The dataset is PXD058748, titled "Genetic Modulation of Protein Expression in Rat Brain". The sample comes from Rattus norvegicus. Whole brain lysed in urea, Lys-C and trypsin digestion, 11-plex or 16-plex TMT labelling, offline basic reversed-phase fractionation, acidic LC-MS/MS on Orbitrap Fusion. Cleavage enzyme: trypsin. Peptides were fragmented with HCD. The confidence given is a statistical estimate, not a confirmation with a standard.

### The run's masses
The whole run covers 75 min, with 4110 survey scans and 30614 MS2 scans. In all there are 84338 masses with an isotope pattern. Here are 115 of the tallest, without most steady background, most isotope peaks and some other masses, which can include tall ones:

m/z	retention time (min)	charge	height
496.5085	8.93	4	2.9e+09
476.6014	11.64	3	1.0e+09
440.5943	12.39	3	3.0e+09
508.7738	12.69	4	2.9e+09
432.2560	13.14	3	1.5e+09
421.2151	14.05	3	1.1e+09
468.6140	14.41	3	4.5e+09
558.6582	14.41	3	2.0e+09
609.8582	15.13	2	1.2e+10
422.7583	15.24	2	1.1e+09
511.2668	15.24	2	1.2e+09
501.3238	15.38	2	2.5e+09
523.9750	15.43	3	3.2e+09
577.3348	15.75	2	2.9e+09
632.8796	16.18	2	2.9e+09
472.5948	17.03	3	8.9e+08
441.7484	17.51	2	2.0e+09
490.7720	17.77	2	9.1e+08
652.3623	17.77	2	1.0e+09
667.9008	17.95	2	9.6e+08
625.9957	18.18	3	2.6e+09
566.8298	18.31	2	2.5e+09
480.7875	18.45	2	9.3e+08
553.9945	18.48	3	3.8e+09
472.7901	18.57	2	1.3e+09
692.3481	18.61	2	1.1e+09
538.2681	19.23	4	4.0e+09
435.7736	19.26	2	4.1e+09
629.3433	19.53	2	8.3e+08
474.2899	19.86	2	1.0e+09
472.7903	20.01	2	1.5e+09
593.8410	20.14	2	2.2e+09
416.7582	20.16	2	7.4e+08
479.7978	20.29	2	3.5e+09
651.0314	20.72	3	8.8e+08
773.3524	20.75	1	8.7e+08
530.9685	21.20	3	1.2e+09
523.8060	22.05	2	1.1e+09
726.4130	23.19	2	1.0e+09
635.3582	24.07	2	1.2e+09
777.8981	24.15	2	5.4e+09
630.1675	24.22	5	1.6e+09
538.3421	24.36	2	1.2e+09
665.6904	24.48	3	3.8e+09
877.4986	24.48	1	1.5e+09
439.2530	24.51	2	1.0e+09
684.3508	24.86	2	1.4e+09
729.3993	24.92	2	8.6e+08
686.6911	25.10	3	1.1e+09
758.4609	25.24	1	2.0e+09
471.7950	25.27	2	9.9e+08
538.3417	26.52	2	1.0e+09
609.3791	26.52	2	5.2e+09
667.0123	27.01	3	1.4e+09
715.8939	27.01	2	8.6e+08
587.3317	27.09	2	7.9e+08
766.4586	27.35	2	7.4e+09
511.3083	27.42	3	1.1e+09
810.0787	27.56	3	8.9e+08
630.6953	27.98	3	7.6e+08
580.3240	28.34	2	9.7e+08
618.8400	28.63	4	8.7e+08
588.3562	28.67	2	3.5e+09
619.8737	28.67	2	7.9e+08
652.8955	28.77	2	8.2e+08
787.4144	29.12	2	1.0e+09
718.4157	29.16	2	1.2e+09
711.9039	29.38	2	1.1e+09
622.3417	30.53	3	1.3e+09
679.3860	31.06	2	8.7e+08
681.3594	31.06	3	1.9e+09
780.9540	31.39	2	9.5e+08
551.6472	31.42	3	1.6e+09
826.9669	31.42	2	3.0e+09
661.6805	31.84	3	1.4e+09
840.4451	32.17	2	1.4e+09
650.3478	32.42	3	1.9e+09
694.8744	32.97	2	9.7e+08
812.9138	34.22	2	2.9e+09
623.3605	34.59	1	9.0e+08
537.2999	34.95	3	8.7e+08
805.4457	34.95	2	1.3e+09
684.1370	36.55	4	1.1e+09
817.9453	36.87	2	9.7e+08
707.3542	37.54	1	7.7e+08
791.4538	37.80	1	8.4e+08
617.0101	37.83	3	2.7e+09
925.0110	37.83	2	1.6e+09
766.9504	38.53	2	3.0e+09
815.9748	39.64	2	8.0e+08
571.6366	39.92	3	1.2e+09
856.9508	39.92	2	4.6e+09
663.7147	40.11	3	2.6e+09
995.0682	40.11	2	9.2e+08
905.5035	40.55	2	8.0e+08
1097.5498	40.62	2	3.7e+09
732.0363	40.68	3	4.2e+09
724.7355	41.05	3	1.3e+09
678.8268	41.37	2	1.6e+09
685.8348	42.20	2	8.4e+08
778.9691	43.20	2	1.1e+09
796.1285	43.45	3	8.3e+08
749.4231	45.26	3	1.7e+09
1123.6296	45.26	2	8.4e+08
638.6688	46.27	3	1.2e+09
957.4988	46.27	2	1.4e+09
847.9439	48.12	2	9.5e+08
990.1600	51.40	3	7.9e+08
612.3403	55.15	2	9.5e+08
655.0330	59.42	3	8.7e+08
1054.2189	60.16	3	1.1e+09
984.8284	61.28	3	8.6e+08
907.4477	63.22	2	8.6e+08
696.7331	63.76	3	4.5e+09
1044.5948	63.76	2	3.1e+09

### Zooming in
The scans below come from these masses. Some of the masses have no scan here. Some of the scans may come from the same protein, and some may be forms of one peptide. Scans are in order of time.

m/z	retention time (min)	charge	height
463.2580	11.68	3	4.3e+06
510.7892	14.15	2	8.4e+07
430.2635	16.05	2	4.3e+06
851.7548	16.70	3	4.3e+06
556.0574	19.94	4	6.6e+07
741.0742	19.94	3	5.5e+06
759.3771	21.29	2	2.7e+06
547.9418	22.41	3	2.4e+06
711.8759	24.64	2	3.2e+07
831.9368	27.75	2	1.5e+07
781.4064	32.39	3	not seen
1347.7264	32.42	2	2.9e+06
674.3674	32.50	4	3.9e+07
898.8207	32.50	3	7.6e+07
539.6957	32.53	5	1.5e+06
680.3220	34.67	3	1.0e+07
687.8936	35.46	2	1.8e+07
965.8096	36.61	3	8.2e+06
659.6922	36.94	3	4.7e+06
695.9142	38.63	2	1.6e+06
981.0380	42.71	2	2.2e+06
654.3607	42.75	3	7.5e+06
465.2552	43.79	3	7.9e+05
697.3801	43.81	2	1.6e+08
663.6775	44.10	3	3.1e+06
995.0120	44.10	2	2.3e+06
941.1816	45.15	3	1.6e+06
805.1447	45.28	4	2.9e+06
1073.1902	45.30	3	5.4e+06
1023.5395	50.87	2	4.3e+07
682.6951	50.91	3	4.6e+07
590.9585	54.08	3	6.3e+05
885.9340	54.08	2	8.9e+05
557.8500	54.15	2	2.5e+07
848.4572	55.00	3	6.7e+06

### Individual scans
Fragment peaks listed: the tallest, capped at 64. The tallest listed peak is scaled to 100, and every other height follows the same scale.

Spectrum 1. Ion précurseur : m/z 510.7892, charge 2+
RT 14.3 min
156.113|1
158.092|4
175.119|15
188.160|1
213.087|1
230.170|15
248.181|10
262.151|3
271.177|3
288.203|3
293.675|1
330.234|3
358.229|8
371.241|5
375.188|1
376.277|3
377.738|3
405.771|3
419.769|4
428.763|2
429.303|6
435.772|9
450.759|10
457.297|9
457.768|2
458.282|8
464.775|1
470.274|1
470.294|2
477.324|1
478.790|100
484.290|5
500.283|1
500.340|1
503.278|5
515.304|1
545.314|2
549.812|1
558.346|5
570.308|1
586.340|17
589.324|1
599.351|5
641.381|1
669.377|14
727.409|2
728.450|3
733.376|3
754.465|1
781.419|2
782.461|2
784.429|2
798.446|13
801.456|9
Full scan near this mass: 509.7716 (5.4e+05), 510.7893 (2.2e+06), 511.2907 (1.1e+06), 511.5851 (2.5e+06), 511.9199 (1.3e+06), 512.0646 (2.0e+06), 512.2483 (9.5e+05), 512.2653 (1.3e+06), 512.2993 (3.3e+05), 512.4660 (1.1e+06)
ID: [TMT6plex]-LGDAM[Oxidation]LR
Match probability: 0.55
From: ARFGEF family member 3 (Arfgef3, A0A8I5ZMK5), if the peptide is right
Marked peaks: y(1) 175.12, y(2) 288.20, b(3) 515.30, b(4) 586.34, b(5) 733.38, y(1)-NH3 158.09, y(2)-NH3 271.18, y(3)-CH4SO 371.24, b(5)-CH4SO 669.38, b(6)-CH4SO 782.46, a(4) 558.35, prec-CH4SO^2 478.79, intact tag 230.17

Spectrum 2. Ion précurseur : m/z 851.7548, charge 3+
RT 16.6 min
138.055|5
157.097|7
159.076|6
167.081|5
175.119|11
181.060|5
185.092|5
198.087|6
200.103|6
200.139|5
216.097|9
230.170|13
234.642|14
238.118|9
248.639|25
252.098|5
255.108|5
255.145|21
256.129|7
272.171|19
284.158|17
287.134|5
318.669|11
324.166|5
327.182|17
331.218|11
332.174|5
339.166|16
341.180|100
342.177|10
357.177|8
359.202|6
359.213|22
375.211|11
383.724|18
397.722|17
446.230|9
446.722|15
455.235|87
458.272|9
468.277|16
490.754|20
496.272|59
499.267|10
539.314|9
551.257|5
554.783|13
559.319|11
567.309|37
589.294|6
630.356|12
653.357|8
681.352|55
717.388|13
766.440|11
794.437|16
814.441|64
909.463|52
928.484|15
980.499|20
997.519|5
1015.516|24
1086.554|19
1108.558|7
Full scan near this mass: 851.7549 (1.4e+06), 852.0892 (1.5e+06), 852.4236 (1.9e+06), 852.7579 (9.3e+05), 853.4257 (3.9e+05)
ID: [TMT6plex]-EHANIDAQSGSQASNPSATVSPR
Match probability: 0.99
From: NAD-dependent protein deacetylase sirtuin-2 (Sirt2, Q5RJQ4)
Marked peaks: y(1) 175.12, y(2) 272.17, y(3) 359.20, y(4) 458.27, y(5) 559.32, y(6) 630.36, y(7) 717.39, y(8) 814.44, y(9) 928.48, y(10) 1015.52, y(11) 1086.55, b(1) 359.21, b(2) 496.27, b(2)^2 248.64, b(3) 567.31, b(3)^2 284.16, b(4) 681.35, b(4)^2 341.18, b(5) 794.44, b(5)^2 397.72, b(6) 909.46, b(6)^2 455.24, b(7) 980.50, b(7)^2 490.75, b(8) 1108.56, b(8)^2 554.78, y(2)-NH3 255.15, y(3)-NH3 342.18, b(4)-H2O^2 332.17, b(6)-H2O^2 446.23, b(6)-NH3^2 446.72, b(9)-H2O^2 589.29, a(1) 331.22, a(2) 468.28, a(3) 539.31, a(4) 653.36, a(5) 766.44, internal PS-CO 157.10, internal AS 159.08, internal PS-H2O 167.08, internal PS 185.09, internal QS-H2O 198.09, internal AQ 200.10, internal QS 216.10, internal PSA-H2O 238.12, internal PSA 256.13, internal AQS 287.13, internal PSAT 357.18, intact tag 230.17

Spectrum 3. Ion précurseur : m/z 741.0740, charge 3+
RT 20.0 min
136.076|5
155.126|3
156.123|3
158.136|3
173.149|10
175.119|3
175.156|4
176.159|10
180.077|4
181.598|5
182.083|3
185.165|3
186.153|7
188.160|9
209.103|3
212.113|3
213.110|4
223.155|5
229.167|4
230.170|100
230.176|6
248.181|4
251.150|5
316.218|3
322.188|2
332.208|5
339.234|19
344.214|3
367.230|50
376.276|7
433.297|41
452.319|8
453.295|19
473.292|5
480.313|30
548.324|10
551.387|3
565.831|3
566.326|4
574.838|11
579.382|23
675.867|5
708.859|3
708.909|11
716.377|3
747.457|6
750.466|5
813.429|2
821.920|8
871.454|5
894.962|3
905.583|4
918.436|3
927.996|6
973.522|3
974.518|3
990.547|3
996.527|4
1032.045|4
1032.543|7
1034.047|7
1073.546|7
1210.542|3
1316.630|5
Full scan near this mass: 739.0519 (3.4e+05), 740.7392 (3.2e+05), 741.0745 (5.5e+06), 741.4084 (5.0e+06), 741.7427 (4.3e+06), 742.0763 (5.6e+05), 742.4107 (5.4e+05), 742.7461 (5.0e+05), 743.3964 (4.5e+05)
ID: [TMT6plex]-HLVYESDQDK[TMT6plex]DGK[TMT6plex]
Match probability: 0.99
From: Calumenin (Calu, G3V6S3)
Marked peaks: y(1) 376.28, y(2) 433.30, y(3) 548.32, y(4) 905.58, y(4)^2 453.30, y(6)^2 574.84, y(8)^2 675.87, y(10)^2 821.92, y(11)^2 871.45, y(12)^2 928.00, b(1) 367.23, b(2) 480.31, b(3) 579.38, b(7) 1073.55, b(9) 1316.63, b(11)^2 894.96, y(6)-H2O^2 565.83, y(6)-NH3^2 566.33, a(1) 339.23, a(2) 452.32, a(3) 551.39, internal DK[TMT6plex] 473.29, internal DQDK[TMT6plex] 716.38, immonium Y 136.08, intact tag 230.17

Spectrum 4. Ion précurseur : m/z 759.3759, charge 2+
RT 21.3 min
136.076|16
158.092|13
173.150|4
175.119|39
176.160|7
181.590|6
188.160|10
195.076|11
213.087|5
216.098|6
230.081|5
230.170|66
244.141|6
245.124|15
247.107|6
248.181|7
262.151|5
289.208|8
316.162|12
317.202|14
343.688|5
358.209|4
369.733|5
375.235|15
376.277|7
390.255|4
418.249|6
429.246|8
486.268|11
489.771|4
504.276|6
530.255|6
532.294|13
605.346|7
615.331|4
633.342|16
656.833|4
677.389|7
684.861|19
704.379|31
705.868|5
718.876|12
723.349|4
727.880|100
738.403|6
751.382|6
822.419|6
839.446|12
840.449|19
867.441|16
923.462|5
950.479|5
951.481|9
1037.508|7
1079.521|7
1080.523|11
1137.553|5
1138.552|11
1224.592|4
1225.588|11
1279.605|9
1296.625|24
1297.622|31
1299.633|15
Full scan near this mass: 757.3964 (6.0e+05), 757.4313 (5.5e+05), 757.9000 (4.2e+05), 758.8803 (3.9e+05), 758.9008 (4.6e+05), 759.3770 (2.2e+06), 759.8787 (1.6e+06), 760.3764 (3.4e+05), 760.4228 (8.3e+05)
ID: [TMT6plex]-STNTAYM[Oxidation]ELSR
Match probability: 0.99
From: Ig-like domain-containing protein (A0ABK0LGP7)
Marked peaks: y(1) 175.12, y(2) 262.15, y(3) 375.24, y(4) 504.28, b(1) 317.20, b(2) 418.25, b(3) 532.29, b(4) 633.34, b(5) 704.38, b(6) 867.44, y(1)-NH3 158.09, y(2)-H2O 244.14, y(2)-NH3 245.12, y(3)-NH3 358.21, y(4)-H2O 486.27, y(10)-CH4SO 1137.55, b(4)-H2O 615.33, b(7)-CH4SO 950.48, b(8)-CH4SO 1079.52, a(1) 289.21, a(2) 390.26, a(4) 605.35, a(6) 839.45, immonium Y 136.08, intact tag 230.17

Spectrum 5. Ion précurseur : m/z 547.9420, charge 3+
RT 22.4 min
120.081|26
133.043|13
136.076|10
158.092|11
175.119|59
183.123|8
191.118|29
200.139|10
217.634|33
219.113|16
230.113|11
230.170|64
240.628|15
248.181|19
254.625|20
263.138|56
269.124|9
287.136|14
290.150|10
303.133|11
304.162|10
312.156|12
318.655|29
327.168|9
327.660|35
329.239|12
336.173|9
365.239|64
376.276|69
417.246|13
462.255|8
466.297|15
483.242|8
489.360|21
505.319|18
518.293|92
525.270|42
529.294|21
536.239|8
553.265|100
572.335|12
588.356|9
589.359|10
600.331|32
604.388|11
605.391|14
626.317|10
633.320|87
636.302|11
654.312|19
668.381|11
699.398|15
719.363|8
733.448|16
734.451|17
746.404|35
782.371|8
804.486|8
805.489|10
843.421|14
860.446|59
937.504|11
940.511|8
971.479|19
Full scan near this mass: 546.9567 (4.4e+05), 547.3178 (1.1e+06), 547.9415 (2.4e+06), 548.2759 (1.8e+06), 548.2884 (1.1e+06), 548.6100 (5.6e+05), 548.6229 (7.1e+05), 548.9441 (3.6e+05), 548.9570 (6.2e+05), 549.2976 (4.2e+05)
ID: [TMT6plex]-C[Carbamidomethyl]YTQNIDTLER
Match probability: 0.99
From: NAD-dependent protein deacetylase sirtuin-2 (Sirt2, Q5RJQ4)
Marked peaks: y(1) 175.12, y(2) 304.16, y(3) 417.25, y(4) 518.29, y(5) 633.32, y(6) 746.40, y(7) 860.45, b(2) 553.27, b(3) 654.31, b(4) 782.37, y(1)-NH3 158.09, y(2)-NH3 287.14, y(7)-NH3 843.42, y(8)-NH3 971.48, b(3)-H2O 636.30, a(2) 525.27, a(3) 626.32, internal TQ 230.11, immonium C(cam) 133.04, immonium Y 136.08, intact tag 230.17

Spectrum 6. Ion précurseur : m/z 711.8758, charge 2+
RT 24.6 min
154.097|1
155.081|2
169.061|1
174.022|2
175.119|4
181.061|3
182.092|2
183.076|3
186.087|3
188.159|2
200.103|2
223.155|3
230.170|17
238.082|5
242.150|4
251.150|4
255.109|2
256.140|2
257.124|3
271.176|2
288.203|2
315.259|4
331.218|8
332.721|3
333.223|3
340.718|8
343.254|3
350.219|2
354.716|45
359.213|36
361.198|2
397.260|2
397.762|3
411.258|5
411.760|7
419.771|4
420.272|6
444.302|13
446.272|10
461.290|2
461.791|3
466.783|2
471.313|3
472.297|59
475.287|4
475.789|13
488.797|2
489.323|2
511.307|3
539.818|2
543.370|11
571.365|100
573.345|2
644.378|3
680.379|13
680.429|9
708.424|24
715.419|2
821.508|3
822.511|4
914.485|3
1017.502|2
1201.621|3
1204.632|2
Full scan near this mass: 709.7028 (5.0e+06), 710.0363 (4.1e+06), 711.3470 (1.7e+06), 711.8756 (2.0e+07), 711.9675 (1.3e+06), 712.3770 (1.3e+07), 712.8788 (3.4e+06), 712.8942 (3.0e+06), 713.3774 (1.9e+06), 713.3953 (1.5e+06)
ID: [TMT6plex]-IETAAM[Oxidation]DGTLR
Match probability: 0.99
From: Prolow-density lipoprotein receptor-related protein 1 (Lrp1, G3V928)
Marked peaks: y(1) 175.12, y(2) 288.20, y(4) 446.27, b(1) 343.25, b(2) 472.30, b(3) 573.35, b(4) 644.38, b(5) 715.42, y(2)-NH3 271.18, a(1) 315.26, a(2) 444.30, intact tag 230.17

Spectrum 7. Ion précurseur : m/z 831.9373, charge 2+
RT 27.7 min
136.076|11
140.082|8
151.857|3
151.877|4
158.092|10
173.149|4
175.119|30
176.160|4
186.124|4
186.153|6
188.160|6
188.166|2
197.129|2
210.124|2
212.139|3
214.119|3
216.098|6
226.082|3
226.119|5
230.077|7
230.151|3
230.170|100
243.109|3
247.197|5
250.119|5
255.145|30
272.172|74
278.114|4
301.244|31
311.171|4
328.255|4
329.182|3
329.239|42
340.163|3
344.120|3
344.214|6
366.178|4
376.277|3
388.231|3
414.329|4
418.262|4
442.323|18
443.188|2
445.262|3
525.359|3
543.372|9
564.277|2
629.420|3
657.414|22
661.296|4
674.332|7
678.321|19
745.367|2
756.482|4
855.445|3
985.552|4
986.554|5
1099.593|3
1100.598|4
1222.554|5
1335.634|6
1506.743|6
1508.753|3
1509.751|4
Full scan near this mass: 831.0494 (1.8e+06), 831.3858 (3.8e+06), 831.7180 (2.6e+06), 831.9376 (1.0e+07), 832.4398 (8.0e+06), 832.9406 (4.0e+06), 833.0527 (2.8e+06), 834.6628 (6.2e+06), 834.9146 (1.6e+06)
ID: [TMT6plex]-VITNVNDNYEPR
Match probability: 0.99
From: Complement C1q subcomponent subunit B (C1qb, P31721)
Marked peaks: y(1) 175.12, y(2) 272.17, y(4) 564.28, y(5) 678.32, b(1) 329.24, b(2) 442.32, b(3) 543.37, b(4) 657.41, b(5) 756.48, b(7) 985.55, b(8) 1099.59, y(1)-NH3 158.09, y(2)-NH3 255.15, y(5)-NH3 661.30, b(3)-H2O 525.36, a(1) 301.24, a(2) 414.33, a(4) 629.42, internal NV-CO 186.12, internal NV 214.12, internal TN 216.10, internal ND 230.08, internal NY-CO 250.12, internal NY 278.11, internal ITN-H2O 311.17, internal ITN 329.18, internal NDN 344.12, internal NVND 443.19, immonium Y 136.08, intact tag 230.17, b(7) 13C 986.55, b(8) 13C 1100.60

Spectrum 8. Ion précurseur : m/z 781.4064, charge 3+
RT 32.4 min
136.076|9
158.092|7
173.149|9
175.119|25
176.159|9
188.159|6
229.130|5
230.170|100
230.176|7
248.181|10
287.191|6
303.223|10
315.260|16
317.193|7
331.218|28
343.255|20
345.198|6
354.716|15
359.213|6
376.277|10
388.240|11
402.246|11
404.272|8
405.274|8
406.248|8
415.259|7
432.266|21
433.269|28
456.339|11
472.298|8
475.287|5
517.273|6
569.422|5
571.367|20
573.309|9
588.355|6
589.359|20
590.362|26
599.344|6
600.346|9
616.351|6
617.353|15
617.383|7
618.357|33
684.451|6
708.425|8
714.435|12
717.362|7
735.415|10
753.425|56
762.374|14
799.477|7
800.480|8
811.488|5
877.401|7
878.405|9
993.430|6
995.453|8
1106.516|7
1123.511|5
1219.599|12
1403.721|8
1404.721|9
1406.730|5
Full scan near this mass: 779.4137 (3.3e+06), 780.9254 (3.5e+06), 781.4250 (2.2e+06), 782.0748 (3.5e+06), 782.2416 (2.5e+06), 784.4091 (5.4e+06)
ID: [TMT6plex]-DLDGSYDQLTGHPPGPSK[TMT6plex]
Match probability: 0.90
From: A-type potassium channel modulatory protein KCNIP2 (Kcnip2, Q9JM59)
Marked peaks: y(1) 376.28, y(4) 617.38, y(5) 714.44, y(6) 811.49, y(6)^2 406.25, b(1) 345.20, b(3) 573.31, b(5) 717.36, b(7) 995.45, b(8) 1123.51, immonium Y 136.08, intact tag 230.17

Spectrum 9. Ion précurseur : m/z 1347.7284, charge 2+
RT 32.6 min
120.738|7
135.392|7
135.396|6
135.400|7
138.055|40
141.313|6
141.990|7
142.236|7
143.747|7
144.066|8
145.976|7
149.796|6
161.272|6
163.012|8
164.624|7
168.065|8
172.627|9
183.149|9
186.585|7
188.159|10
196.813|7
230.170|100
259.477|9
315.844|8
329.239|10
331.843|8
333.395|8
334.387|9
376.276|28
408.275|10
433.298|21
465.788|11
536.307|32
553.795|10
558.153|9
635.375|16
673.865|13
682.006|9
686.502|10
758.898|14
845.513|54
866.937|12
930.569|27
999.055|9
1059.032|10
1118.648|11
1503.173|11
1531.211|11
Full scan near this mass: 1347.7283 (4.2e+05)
ID: [TMT6plex]-VK[TMT6plex]EDSEAESTESVPLVC[Carbamidomethyl]K[TMT6plex]
Match probability: 0.90
From: G protein-coupled receptor 158 (Gpr158, A0A0A0MY13)
Marked peaks: y(1) 376.28, y(2) 536.31, y(3) 635.38, y(5) 845.51, b(1) 329.24, b(2) 686.50, b(4) 930.57, b(10)-H2O^2 758.90, b(12)-H2O^2 866.94, intact tag 230.17

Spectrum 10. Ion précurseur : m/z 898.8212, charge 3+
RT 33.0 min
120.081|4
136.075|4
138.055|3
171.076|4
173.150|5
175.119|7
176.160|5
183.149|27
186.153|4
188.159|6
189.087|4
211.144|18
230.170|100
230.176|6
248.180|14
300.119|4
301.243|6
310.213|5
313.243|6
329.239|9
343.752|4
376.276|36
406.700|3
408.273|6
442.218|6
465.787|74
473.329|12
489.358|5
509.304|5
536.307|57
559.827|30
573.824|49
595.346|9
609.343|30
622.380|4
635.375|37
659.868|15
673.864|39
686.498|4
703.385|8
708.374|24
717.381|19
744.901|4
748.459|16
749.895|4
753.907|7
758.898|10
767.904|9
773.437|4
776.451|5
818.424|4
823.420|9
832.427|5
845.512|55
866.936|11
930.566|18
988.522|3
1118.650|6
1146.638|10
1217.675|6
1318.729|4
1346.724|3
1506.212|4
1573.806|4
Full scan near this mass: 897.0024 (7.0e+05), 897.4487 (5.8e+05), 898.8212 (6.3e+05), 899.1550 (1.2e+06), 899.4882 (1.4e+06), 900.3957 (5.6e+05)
The same neutral mass as scan 9, at another charge and at about the same time. The peaks in common include that scan's b(1), b(2), b(4), y(1), y(2), y(3) and y(5).
ID: [TMT6plex]-VK[TMT6plex]EDSEAESTESVPLVC[Carbamidomethyl]K[TMT6plex]
Match probability: 0.99
From: G protein-coupled receptor 158 (Gpr158, A0A0A0MY13)
Marked peaks: y(1) 376.28, y(2) 536.31, y(3) 635.38, y(4) 748.46, y(5) 845.51, b(1) 329.24, b(2) 686.50, b(2)^2 343.75, b(3)^2 408.27, b(4) 930.57, b(4)^2 465.79, b(5)^2 509.30, b(6) 1146.64, b(6)^2 573.82, b(7) 1217.68, b(7)^2 609.34, b(8) 1346.72, b(8)^2 673.86, b(9)^2 717.38, b(10)^2 767.90, b(11)^2 832.43, b(9)-H2O^2 708.37, b(10)-H2O^2 758.90, b(11)-H2O^2 823.42, b(12)-H2O^2 866.94, a(1) 301.24, a(6) 1118.65, a(8) 1318.73, internal ST-H2O 171.08, internal PL-CO 183.15, internal ST 189.09, internal PL 211.14, internal VPL 310.21, intact tag 230.17

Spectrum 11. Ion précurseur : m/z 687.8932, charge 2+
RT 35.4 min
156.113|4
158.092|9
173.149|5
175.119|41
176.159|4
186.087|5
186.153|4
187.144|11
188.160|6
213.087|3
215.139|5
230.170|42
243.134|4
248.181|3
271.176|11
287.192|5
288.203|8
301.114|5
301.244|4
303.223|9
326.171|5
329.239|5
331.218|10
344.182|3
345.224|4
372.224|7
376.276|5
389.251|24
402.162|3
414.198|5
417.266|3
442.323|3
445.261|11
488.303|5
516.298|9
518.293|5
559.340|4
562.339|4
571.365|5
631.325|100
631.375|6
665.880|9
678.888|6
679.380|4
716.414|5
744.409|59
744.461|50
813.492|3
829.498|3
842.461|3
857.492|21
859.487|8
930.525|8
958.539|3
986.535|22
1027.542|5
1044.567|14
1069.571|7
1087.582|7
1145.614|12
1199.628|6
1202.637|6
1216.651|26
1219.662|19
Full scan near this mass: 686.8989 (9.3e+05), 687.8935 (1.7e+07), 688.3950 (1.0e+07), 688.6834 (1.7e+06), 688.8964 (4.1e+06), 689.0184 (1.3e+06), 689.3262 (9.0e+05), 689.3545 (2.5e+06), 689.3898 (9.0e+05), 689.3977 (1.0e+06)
ID: [TMT6plex]-TNADIIETLR
Match probability: 0.99
From: Myocyte-specific enhancer factor 2D (Mef2d, O89038)
Marked peaks: y(1) 175.12, y(2) 288.20, y(3) 389.25, y(4) 518.29, y(5) 631.38, y(6) 744.46, y(7) 859.49, y(8) 930.53, y(9) 1044.57, b(1) 331.22, b(2) 445.26, b(3) 516.30, b(4) 631.33, b(5) 744.41, b(6) 857.49, b(7) 986.54, b(8) 1087.58, y(1)-NH3 158.09, y(2)-NH3 271.18, y(3)-NH3 372.22, y(7)-NH3 842.46, y(9)-NH3 1027.54, b(8)-H2O 1069.57, a(1) 303.22, a(2) 417.27, a(3) 488.30, a(5) 716.41, a(6) 829.50, a(7) 958.54, prec-H2O^2 678.89, prec-NH3^2 679.38, internal NA 186.09, internal TL-CO 187.14, internal TL 215.14, internal IE 243.13, internal NAD 301.11, internal IET-H2O 326.17, internal IET 344.18, internal NADI 414.20, intact tag 230.17

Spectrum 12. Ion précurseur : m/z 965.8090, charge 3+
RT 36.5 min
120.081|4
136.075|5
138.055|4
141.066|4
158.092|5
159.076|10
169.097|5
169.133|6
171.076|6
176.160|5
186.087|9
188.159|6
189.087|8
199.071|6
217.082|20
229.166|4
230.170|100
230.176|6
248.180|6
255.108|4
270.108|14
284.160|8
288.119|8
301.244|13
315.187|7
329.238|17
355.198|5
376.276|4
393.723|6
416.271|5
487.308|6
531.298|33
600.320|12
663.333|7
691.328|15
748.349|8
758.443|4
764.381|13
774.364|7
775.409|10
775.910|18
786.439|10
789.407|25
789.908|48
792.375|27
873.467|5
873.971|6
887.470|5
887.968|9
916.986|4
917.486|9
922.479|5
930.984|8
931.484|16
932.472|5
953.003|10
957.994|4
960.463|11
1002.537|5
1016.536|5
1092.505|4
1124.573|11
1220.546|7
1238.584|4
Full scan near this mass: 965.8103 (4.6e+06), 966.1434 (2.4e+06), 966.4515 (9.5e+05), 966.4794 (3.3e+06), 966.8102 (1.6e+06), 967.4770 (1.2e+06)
ID: [TMT6plex]-VSDC[Carbamidomethyl]TPAMEK[TMT6plex]PVSAVTDANASEAS
Match probability: 0.90
From: Golgi reassembly stacking protein 2 (Gorasp2, A0A8I6A616)
Marked peaks: b(1) 329.24, b(2) 416.27, b(3) 531.30, b(4) 691.33, b(5) 792.38, b(7) 960.46, b(9) 1220.55, b(10)^2 789.41, b(12)^2 887.47, b(13)^2 930.98, y(2)-H2O 159.08, y(3)-H2O 288.12, b(5)-H2O 774.36, b(14)-NH3^2 957.99, a(1) 301.24, a(4) 663.33, a(5) 764.38, a(7) 932.47, internal PVS 284.16, internal PVSA 355.20, internal PAMEK[TMT6plex] 786.44, intact tag 230.17, b(12)^2 13C 887.97, b(13)^2 13C 931.48

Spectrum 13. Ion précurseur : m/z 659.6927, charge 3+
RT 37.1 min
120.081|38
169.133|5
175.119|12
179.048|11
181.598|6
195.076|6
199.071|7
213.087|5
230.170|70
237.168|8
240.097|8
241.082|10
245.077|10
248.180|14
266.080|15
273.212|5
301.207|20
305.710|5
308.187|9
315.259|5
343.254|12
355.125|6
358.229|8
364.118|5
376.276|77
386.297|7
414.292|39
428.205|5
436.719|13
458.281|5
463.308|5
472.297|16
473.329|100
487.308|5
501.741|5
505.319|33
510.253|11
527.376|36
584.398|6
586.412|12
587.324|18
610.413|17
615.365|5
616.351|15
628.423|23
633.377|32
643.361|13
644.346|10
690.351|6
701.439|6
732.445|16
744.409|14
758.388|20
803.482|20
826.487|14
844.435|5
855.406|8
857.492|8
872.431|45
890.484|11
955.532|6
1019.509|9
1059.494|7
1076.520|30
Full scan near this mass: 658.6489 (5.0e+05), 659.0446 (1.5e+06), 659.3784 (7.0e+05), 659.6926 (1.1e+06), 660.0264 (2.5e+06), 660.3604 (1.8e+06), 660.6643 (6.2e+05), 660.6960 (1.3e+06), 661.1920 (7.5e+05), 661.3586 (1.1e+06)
ID: [TMT6plex]-AILTM[Oxidation]DEQEDLPK[TMT6plex]
Match probability: 0.99
From: Disheveled-associated activator of morphogenesis 1 (Daam1, A0A8I6GM04)
Marked peaks: y(1) 376.28, y(2) 473.33, y(2)^2 237.17, y(3) 586.41, y(4) 701.44, b(1) 301.21, b(2) 414.29, b(3) 527.38, b(4) 628.42, b(6) 890.48, b(4)-H2O 610.41, b(6)-CH4SO 826.49, b(7)-CH4SO 955.53, a(1) 273.21, a(2) 386.30, internal TM[Oxidation]D 364.12, intact tag 230.17

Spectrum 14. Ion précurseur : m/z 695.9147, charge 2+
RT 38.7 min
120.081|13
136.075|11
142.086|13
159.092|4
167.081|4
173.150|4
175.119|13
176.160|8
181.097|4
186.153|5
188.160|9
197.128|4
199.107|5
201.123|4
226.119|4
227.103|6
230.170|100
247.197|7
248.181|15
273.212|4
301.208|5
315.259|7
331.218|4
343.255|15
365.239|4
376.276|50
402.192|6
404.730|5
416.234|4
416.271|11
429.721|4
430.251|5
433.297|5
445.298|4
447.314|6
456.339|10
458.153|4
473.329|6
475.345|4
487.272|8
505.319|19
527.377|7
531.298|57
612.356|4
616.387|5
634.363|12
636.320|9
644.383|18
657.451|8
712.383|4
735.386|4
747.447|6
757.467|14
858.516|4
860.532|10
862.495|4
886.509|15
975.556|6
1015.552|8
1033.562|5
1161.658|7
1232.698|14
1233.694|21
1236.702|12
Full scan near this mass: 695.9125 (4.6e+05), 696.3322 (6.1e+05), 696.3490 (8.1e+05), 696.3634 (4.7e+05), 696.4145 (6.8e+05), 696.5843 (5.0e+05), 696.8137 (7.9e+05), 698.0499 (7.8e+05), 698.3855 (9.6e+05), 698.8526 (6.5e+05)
ID: [TMT6plex]-VSDLLEEK[TMT6plex]
Match probability: 0.35
Could also be: [TMT6plex]-VSDLELEK[TMT6plex] (confidence 0.30)
These differ by one swap of neighbours.
Marked peaks (best match): y(1) 376.28, y(2) 505.32, y(3) 634.36, y(4) 747.45, y(5) 860.53, y(6) 975.56, b(2) 416.27, b(3) 531.30, b(4) 644.38, b(5) 757.47, b(6) 886.51, b(7) 1015.55, a(4) 616.39, a(6) 858.52, intact tag 230.17

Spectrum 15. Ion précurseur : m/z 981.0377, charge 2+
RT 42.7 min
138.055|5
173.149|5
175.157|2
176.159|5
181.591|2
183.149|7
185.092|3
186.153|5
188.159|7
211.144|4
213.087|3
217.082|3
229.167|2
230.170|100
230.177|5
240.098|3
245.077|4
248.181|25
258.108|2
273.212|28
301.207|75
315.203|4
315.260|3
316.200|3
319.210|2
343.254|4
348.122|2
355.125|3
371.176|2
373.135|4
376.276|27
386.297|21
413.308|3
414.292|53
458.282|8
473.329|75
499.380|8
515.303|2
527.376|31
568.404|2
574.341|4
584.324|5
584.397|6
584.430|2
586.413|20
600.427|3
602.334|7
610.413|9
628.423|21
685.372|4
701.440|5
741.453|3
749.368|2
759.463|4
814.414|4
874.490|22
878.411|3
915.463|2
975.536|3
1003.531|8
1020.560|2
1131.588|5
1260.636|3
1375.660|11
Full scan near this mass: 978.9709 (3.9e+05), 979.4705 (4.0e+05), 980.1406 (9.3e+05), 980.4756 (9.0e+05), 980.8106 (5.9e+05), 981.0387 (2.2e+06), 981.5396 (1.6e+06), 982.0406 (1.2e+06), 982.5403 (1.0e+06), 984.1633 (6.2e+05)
Relative to scan 13, the neutral mass is about 16.00 Da lighter. Shared peaks include scan 13's b(1), b(2), b(3), b(4), y(1), y(2), y(3) and y(4). Shifted by that mass: that scan's b(6) to 874.49.
ID: [TMT6plex]-AILTMDEQEDLPK[TMT6plex]
Match probability: 0.99
From: Disheveled-associated activator of morphogenesis 1 (Daam1, A0A8I6GM04)
Marked peaks: y(1) 376.28, y(2) 473.33, y(3) 586.41, y(4) 701.44, b(1) 301.21, b(2) 414.29, b(3) 527.38, b(4) 628.42, b(5) 759.46, b(6) 874.49, b(7) 1003.53, b(8) 1131.59, b(9) 1260.64, b(10) 1375.66, y(3)-H2O 568.40, b(4)-H2O 610.41, b(5)-H2O 741.45, a(1) 273.21, a(2) 386.30, a(3) 499.38, a(4) 600.43, a(7) 975.54, internal LP-CO 183.15, internal LP 211.14, internal DE-CO 217.08, internal EQ-H2O 240.10, internal DE 245.08, internal EQ 258.11, internal TMD 348.12, internal DEQ-H2O 355.13, internal DEQ 373.14, intact tag 230.17

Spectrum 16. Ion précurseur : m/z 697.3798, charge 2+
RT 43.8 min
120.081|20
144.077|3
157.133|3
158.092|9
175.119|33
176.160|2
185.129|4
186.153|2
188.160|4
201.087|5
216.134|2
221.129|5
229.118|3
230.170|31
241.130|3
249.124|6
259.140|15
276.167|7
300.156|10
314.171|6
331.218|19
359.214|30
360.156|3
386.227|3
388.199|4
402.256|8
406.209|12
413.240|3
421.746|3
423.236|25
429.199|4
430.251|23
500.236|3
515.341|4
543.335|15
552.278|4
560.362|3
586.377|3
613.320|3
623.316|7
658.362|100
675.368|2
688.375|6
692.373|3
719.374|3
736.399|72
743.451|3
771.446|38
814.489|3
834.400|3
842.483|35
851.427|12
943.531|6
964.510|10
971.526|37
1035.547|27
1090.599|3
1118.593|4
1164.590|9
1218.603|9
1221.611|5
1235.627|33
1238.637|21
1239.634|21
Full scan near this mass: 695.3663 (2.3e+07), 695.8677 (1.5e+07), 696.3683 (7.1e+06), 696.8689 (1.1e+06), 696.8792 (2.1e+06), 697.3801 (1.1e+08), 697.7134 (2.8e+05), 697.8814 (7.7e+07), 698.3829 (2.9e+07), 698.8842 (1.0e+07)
ID: [TMT6plex]-EALDLAEFTR
Match probability: 0.99
From: FUN14 domain-containing protein 2 (Fundc2, A0ABK0L7N0)
Marked peaks: y(1) 175.12, y(2) 276.17, y(3) 423.24, y(4) 552.28, y(5) 623.32, y(6) 736.40, y(7) 851.43, y(8) 964.51, y(9) 1035.55, b(1) 359.21, b(2) 430.25, b(3) 543.34, b(4) 658.36, b(5) 771.45, b(6) 842.48, b(7) 971.53, b(8) 1118.59, y(1)-NH3 158.09, y(2)-NH3 259.14, y(3)-NH3 406.21, y(6)-NH3 719.37, y(7)-NH3 834.40, a(1) 331.22, a(2) 402.26, a(3) 515.34, a(5) 743.45, a(6) 814.49, a(7) 943.53, a(8) 1090.60, prec-H2O^2 688.38, internal AL-CO 157.13, internal AL 185.13, internal AE 201.09, internal FT-CO 221.13, internal LD 229.12, internal FT 249.12, internal ALD 300.16, internal LAE 314.17, internal ALDL 413.24, internal DLAE 429.20, immonium F 120.08, intact tag 230.17

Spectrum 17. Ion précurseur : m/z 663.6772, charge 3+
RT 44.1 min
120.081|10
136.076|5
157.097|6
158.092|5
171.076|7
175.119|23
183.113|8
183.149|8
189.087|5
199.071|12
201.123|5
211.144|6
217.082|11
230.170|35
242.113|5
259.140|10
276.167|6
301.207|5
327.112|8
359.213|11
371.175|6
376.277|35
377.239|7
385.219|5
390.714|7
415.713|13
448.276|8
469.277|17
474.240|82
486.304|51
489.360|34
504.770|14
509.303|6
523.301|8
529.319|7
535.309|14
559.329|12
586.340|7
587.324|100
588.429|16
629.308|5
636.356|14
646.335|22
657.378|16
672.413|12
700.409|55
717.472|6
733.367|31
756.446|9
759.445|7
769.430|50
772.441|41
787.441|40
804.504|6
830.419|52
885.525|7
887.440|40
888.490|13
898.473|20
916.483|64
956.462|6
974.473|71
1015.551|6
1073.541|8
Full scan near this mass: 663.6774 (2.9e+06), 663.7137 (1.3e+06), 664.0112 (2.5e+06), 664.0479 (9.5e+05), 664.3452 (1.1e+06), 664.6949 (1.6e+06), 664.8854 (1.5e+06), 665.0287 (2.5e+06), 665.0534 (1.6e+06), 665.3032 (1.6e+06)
ID: [TMT6plex]-EDLLSEVSGPSC[Carbamidomethyl]PLTR
Match probability: 0.99
From: Voltage-dependent T-type calcium channel subunit alpha-1G (Cacna1g, O54898)
Marked peaks: y(1) 175.12, y(2) 276.17, y(4) 486.30, y(5) 646.34, y(6) 733.37, y(7) 830.42, y(7)^2 415.71, y(8) 887.44, y(9) 974.47, y(10) 1073.54, b(1) 359.21, b(2) 474.24, b(3) 587.32, b(4) 700.41, b(5) 787.44, b(6) 916.48, b(7) 1015.55, y(1)-NH3 158.09, y(2)-NH3 259.14, y(4)-NH3 469.28, y(5)-NH3 629.31, y(9)-H2O 956.46, b(5)-H2O 769.43, b(6)-H2O 898.47, a(3) 559.33, a(4) 672.41, a(5) 759.45, a(6) 888.49, internal LS-H2O 183.11, internal PL-CO 183.15, internal SE-CO 189.09, internal SE-H2O 199.07, internal LS 201.12, internal PL 211.14, internal SE 217.08, internal SGP 242.11, internal C[Carbamidomethyl]PL 371.18, intact tag 230.17
Another precursor seems to contribute: [TMT6plex]-ASAELALGENSEVLK[TMT6plex]/3 at m/z 663.71, with y(1) 376.28, y(2) 489.36, y(3) 588.43, y(4) 717.47, b(6) 772.44, y(5) 804.50, b(7) 885.53

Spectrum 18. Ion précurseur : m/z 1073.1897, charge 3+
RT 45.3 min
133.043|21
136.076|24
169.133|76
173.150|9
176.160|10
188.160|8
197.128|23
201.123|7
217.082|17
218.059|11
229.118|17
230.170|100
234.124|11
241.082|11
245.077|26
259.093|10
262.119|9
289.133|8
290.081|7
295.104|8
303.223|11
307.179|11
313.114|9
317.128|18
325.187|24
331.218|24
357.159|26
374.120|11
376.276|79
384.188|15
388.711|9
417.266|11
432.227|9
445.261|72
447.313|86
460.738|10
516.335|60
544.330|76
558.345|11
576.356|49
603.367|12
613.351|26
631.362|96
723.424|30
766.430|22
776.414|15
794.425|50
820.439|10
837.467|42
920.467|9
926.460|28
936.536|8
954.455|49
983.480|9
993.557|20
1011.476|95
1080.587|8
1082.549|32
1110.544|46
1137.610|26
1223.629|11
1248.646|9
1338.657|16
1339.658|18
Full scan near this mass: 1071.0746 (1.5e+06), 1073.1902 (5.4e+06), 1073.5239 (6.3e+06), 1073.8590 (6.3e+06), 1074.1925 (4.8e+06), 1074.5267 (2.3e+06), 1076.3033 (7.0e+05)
ID: [TMT6plex]-TNVSYC[Carbamidomethyl]GVLDEEC[Carbamidomethyl]PVQGSGVNFEAK[TMT6plex]
Match probability: 0.99
From: Voltage-dependent L-type calcium channel subunit beta-3 (Cacnb3, P54287)
Marked peaks: y(1) 376.28, y(2) 447.31, y(3) 576.36, y(4) 723.42, y(5) 837.47, y(6) 936.54, y(7) 993.56, y(8) 1080.59, y(9) 1137.61, b(1) 331.22, b(2) 445.26, b(3) 544.33, b(4) 631.36, b(5) 794.43, b(6) 954.46, b(7) 1011.48, b(8) 1110.54, b(9) 1223.63, b(10) 1338.66, y(3)-H2O 558.35, y(5)-NH3 820.44, y(10)-NH3 1248.65, b(4)-H2O 613.35, b(5)-H2O 776.41, a(1) 303.22, a(2) 417.27, a(3) 516.34, a(4) 603.37, a(5) 766.43, a(6) 926.46, a(7) 983.48, a(8) 1082.55, internal PV-CO 169.13, internal PV 197.13, internal LD-CO 201.12, internal DE-CO 217.08, internal C[Carbamidomethyl]G 218.06, internal LD 229.12, internal NF-CO 234.12, internal EE-H2O 241.08, internal DE 245.08, internal EE 259.09, internal NF 262.12, internal EC[Carbamidomethyl] 290.08, internal C[Carbamidomethyl]GV 317.13, internal PVQ 325.19, internal C[Carbamidomethyl]PV 357.16, internal DEE 374.12, immonium C(cam) 133.04, immonium Y 136.08, intact tag 230.17, b(10) 13C 1339.66

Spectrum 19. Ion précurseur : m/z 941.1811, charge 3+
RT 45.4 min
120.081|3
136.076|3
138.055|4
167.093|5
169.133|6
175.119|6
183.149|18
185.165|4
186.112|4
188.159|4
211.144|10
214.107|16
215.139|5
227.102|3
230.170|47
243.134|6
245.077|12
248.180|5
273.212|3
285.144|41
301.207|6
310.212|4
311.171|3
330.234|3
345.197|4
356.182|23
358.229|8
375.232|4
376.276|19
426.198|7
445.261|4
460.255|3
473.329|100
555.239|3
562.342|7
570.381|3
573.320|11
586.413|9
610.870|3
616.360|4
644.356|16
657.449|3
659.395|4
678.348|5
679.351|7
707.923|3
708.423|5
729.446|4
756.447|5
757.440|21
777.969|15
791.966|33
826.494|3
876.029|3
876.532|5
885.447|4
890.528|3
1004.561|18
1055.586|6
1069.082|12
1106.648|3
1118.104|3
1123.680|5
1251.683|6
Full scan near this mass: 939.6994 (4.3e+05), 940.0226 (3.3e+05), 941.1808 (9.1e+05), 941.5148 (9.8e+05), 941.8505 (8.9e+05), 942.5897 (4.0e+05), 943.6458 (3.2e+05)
ID: [TMT6plex]-QSQALPLRPPPPAPVNDEPIVIED
Match probability: 0.99
From: Metastasis-associated protein MTA1 (Mta1, Q62599)
Marked peaks: b(1) 358.23, b(2) 445.26, b(3) 573.32, b(4) 644.36, b(5) 757.44, b(8) 1123.68, b(8)^2 562.34, b(9)^2 610.87, b(10)^2 659.40, b(11)^2 707.92, b(12)^2 756.45, b(13)^2 791.97, b(17)^2 1004.56, b(18)^2 1069.08, y(2)-H2O 245.08, b(8)-NH3 1106.65, a(1) 330.23, a(4) 616.36, a(5) 729.45, internal PIV 310.21, internal PVN 311.17, internal PVND 426.20, internal PPPPA 460.26, internal PVNDE 555.24, intact tag 230.17, b(11)^2 13C 708.42

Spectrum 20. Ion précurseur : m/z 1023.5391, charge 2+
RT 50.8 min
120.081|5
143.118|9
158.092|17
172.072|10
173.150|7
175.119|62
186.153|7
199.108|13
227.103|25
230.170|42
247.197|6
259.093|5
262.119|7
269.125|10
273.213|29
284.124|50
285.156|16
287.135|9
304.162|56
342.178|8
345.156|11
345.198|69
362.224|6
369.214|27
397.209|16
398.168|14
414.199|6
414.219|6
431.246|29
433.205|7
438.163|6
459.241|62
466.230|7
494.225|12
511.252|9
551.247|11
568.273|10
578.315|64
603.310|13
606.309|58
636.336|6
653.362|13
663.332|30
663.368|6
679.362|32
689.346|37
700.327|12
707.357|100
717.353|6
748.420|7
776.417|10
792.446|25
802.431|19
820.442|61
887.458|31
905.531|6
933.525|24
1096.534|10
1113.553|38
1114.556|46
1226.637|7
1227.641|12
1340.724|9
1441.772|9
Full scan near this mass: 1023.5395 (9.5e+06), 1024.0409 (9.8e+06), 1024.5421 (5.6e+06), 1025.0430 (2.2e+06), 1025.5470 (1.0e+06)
ID: [TMT6plex]-DNFTLIPEGINGIEER
Match probability: 0.99
From: Dihydropyrimidinase-related protein 4 (Dpysl4, Q62951)
Marked peaks: y(1) 175.12, y(2) 304.16, y(3) 433.21, y(5) 603.31, y(6) 717.35, y(8) 887.46, y(10) 1113.55, y(11) 1226.64, b(1) 345.20, b(2) 459.24, b(3) 606.31, b(4) 707.36, b(5) 820.44, b(6) 933.53, y(1)-NH3 158.09, y(2)-NH3 287.14, y(6)-NH3 700.33, y(10)-NH3 1096.53, b(4)-H2O 689.35, b(5)-H2O 802.43, a(2) 431.25, a(3) 578.32, a(4) 679.36, a(5) 792.45, a(6) 905.53, internal NG 172.07, internal PE-CO 199.11, internal PE 227.10, internal EE 259.09, internal NF 262.12, internal PEG 284.12, internal GIN 285.16, internal GING 342.18, internal IPEG 397.21, internal EGIN 414.20, internal PEGIN 511.25, internal PEGING 568.27, immonium F 120.08, intact tag 230.17, y(10) 13C 1114.56

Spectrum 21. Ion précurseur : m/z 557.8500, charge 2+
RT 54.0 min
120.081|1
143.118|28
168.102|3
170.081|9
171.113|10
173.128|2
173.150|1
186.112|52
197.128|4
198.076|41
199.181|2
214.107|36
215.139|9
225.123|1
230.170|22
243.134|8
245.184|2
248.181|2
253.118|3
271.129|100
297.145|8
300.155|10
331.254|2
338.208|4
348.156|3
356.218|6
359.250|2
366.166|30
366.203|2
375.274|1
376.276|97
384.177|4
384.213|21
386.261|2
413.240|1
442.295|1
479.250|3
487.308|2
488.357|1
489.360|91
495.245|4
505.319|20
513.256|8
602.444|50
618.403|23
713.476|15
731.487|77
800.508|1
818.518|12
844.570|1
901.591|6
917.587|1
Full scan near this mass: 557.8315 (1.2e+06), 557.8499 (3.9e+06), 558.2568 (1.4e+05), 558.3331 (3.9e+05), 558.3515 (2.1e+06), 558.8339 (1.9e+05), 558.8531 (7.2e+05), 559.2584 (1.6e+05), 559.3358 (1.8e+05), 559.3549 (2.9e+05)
ID: [Acetyl]-IDILIEK[TMT6plex]
Match probability: 0.55
Could also be: [Acetyl]-LDLILEK[TMT6plex] (confidence 0.35); [Acetyl]-LDLLLEK[TMT6plex] (confidence 0.05)
I/L variants: identical fragment masses.
From: Cullin-1 (Cul1, B1WBY1) (or a close relative)
Marked peaks (best match): y(1) 376.28, y(2) 505.32, y(3) 618.40, y(4) 731.49, y(5) 844.57, b(2) 271.13, b(3) 384.21, y(1)-NH3 359.25, y(2)-H2O 487.31, y(4)-H2O 713.48, b(2)-H2O 253.12, b(3)-H2O 366.20, a(2) 243.13, a(3) 356.22, intact tag 230.17

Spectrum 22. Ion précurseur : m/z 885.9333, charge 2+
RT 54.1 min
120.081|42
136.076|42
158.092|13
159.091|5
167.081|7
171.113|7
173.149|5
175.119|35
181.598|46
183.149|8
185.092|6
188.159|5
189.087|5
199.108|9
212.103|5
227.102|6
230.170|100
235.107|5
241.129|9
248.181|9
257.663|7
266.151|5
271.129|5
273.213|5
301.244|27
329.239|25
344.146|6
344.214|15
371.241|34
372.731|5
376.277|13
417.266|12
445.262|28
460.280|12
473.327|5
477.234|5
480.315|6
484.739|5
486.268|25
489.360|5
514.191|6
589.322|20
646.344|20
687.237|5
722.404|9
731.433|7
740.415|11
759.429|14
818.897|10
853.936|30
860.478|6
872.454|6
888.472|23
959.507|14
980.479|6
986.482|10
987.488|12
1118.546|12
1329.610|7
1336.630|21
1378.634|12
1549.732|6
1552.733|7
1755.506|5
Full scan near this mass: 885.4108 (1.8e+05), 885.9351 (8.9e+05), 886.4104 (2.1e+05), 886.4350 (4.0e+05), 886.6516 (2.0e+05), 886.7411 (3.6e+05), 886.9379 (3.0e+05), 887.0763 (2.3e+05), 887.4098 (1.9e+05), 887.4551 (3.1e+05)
ID: [TMT6plex]-VMEGLEAFDDLM[Oxidation]R
Match probability: 0.99
From: Prostaglandin E synthase 2 (Ptges2, D4AE56)
Marked peaks: y(1) 175.12, b(1) 329.24, b(2) 460.28, b(3) 589.32, b(4) 646.34, b(5) 759.43, b(6) 888.47, b(7) 959.51, b(10) 1336.63, y(1)-NH3 158.09, y(3)-CH4SO 371.24, y(4)-CH4SO 486.27, y(10)-CH4SO 1118.55, y(12)-CH4SO 1378.63, a(1) 301.24, a(5) 731.43, a(6) 860.48, prec-CH4SO^2 853.94, internal DDL 344.15, immonium F 120.08, intact tag 230.17

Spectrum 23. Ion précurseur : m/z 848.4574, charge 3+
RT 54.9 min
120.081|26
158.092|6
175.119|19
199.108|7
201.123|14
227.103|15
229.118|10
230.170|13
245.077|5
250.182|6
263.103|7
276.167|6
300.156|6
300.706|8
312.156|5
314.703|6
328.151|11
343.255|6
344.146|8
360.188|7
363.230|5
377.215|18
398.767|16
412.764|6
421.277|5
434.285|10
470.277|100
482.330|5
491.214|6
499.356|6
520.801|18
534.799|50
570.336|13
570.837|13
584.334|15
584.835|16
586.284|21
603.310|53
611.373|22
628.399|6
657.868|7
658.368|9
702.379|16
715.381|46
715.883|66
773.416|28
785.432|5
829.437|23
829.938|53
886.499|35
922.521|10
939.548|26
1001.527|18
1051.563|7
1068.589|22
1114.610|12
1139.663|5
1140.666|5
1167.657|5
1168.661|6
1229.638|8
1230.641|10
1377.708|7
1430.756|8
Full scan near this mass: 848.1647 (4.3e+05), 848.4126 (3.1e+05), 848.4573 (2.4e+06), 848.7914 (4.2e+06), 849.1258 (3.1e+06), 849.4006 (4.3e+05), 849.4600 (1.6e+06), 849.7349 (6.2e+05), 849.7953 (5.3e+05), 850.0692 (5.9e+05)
ID: [TMT6plex]-LREPVDEVFDLDLAVPETTR
Match probability: 0.99
From: Sterile alpha motif domain-containing protein 14 (Samd14, Q5BJU3)
Marked peaks: y(1) 175.12, y(2) 276.17, y(3) 377.22, y(5) 603.31, y(6) 702.38, y(7) 773.42, y(8) 886.50, y(9) 1001.53, y(10) 1114.61, y(11) 1229.64, b(1) 343.26, b(2) 499.36, b(2)^2 250.18, b(3) 628.40, b(3)^2 314.70, b(4)^2 363.23, b(5)^2 412.76, b(6) 939.55, b(6)^2 470.28, b(7) 1068.59, b(7)^2 534.80, b(8) 1167.66, b(8)^2 584.33, b(9)^2 657.87, b(10)^2 715.38, b(12)^2 829.44, y(1)-NH3 158.09, y(3)-NH3 360.19, y(5)-NH3 586.28, b(2)-NH3 482.33, b(3)-NH3 611.37, b(6)-NH3 922.52, b(7)-NH3 1051.56, a(8) 1139.66, internal EP-CO 199.11, internal EV-CO 201.12, internal EP 227.10, internal EV 229.12, internal DE 245.08, internal FD 263.10, internal DLA 300.16, internal PVD 312.16, internal PET 328.15, internal VDE 344.15, internal DEVF 491.21, immonium F 120.08, intact tag 230.17, b(8)^2 13C 584.84, b(9)^2 13C 658.37, b(10)^2 13C 715.88, a(8) 13C 1140.67, b(8) 13C 1168.66, y(11) 13C 1230.64

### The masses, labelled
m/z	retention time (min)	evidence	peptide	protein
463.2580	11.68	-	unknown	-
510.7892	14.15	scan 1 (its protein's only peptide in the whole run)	[TMT6plex]-LGDAM[Oxidation]LR (uncertain)	Arfgef3, if the peptide is right (rests on one peptide)
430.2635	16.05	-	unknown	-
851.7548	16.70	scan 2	[TMT6plex]-EHANIDAQSGSQASNPSATVSPR	Sirt2
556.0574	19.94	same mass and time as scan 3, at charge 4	[TMT6plex]-HLVYESDQDK[TMT6plex]DGK[TMT6plex]	Calu
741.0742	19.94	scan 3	[TMT6plex]-HLVYESDQDK[TMT6plex]DGK[TMT6plex]	Calu
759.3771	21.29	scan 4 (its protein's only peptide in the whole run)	[TMT6plex]-STNTAYM[Oxidation]ELSR	Ig-like domain-containing protein (A0ABK0LGP7) (rests on one peptide)
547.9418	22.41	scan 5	[TMT6plex]-C[Carbamidomethyl]YTQNIDTLER	Sirt2
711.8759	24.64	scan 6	[TMT6plex]-IETAAM[Oxidation]DGTLR	Lrp1
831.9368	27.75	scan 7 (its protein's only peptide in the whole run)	[TMT6plex]-VITNVNDNYEPR	C1qb (rests on one peptide)
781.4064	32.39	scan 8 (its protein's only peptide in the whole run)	[TMT6plex]-DLDGSYDQLTGHPPGPSK[TMT6plex]	Kcnip2 (rests on one peptide)
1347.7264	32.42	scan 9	[TMT6plex]-VK[TMT6plex]EDSEAESTESVPLVC[Carbamidomethyl]K[TMT6plex]	Gpr158
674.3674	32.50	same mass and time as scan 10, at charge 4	[TMT6plex]-VK[TMT6plex]EDSEAESTESVPLVC[Carbamidomethyl]K[TMT6plex]	Gpr158
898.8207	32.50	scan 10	[TMT6plex]-VK[TMT6plex]EDSEAESTESVPLVC[Carbamidomethyl]K[TMT6plex]	Gpr158
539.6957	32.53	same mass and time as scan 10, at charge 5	[TMT6plex]-VK[TMT6plex]EDSEAESTESVPLVC[Carbamidomethyl]K[TMT6plex]	Gpr158
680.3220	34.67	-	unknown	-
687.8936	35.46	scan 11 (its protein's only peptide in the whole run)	[TMT6plex]-TNADIIETLR	Mef2d (rests on one peptide)
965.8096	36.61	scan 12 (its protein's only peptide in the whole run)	[TMT6plex]-VSDC[Carbamidomethyl]TPAMEK[TMT6plex]PVSAVTDANASEAS	Gorasp2 (rests on one peptide)
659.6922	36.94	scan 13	[TMT6plex]-AILTM[Oxidation]DEQEDLPK[TMT6plex]	Daam1
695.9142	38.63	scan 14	[TMT6plex]-VSDLLEEK[TMT6plex] (only a guess)	-
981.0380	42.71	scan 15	[TMT6plex]-AILTMDEQEDLPK[TMT6plex]	Daam1
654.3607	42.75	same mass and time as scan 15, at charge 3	[TMT6plex]-AILTMDEQEDLPK[TMT6plex]	Daam1
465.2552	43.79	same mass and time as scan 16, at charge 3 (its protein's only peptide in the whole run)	[TMT6plex]-EALDLAEFTR	Fundc2 (rests on one peptide)
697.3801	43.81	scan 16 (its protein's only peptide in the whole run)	[TMT6plex]-EALDLAEFTR	Fundc2 (rests on one peptide)
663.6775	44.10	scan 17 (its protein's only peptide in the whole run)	[TMT6plex]-EDLLSEVSGPSC[Carbamidomethyl]PLTR	Cacna1g (rests on one peptide)
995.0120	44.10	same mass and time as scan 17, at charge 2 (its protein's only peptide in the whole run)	[TMT6plex]-EDLLSEVSGPSC[Carbamidomethyl]PLTR	Cacna1g (rests on one peptide)
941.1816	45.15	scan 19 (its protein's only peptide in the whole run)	[TMT6plex]-QSQALPLRPPPPAPVNDEPIVIED	Mta1 (rests on one peptide)
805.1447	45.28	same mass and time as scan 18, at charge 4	[TMT6plex]-TNVSYC[Carbamidomethyl]GVLDEEC[Carbamidomethyl]PVQGSGVNFEAK[TMT6plex]	Cacnb3
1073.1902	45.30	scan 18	[TMT6plex]-TNVSYC[Carbamidomethyl]GVLDEEC[Carbamidomethyl]PVQGSGVNFEAK[TMT6plex]	Cacnb3
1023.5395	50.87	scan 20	[TMT6plex]-DNFTLIPEGINGIEER	Dpysl4
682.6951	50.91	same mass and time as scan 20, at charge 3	[TMT6plex]-DNFTLIPEGINGIEER	Dpysl4
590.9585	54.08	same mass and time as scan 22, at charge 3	[TMT6plex]-VMEGLEAFDDLM[Oxidation]R	Ptges2
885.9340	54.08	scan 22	[TMT6plex]-VMEGLEAFDDLM[Oxidation]R	Ptges2
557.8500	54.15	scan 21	[Acetyl]-IDILIEK[TMT6plex] (I or L uncertain)	Cul1 (or a close relative)
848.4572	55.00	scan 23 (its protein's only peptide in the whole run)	[TMT6plex]-LREPVDEVFDLDLAVPETTR	Samd14 (rests on one peptide)

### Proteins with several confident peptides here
- Scans 2 and 5: 2 peptides of NAD-dependent protein deacetylase sirtuin-2 (Sirt2, Q5RJQ4). These scans cover residues 127-137 and 310-332 of its 350 residues.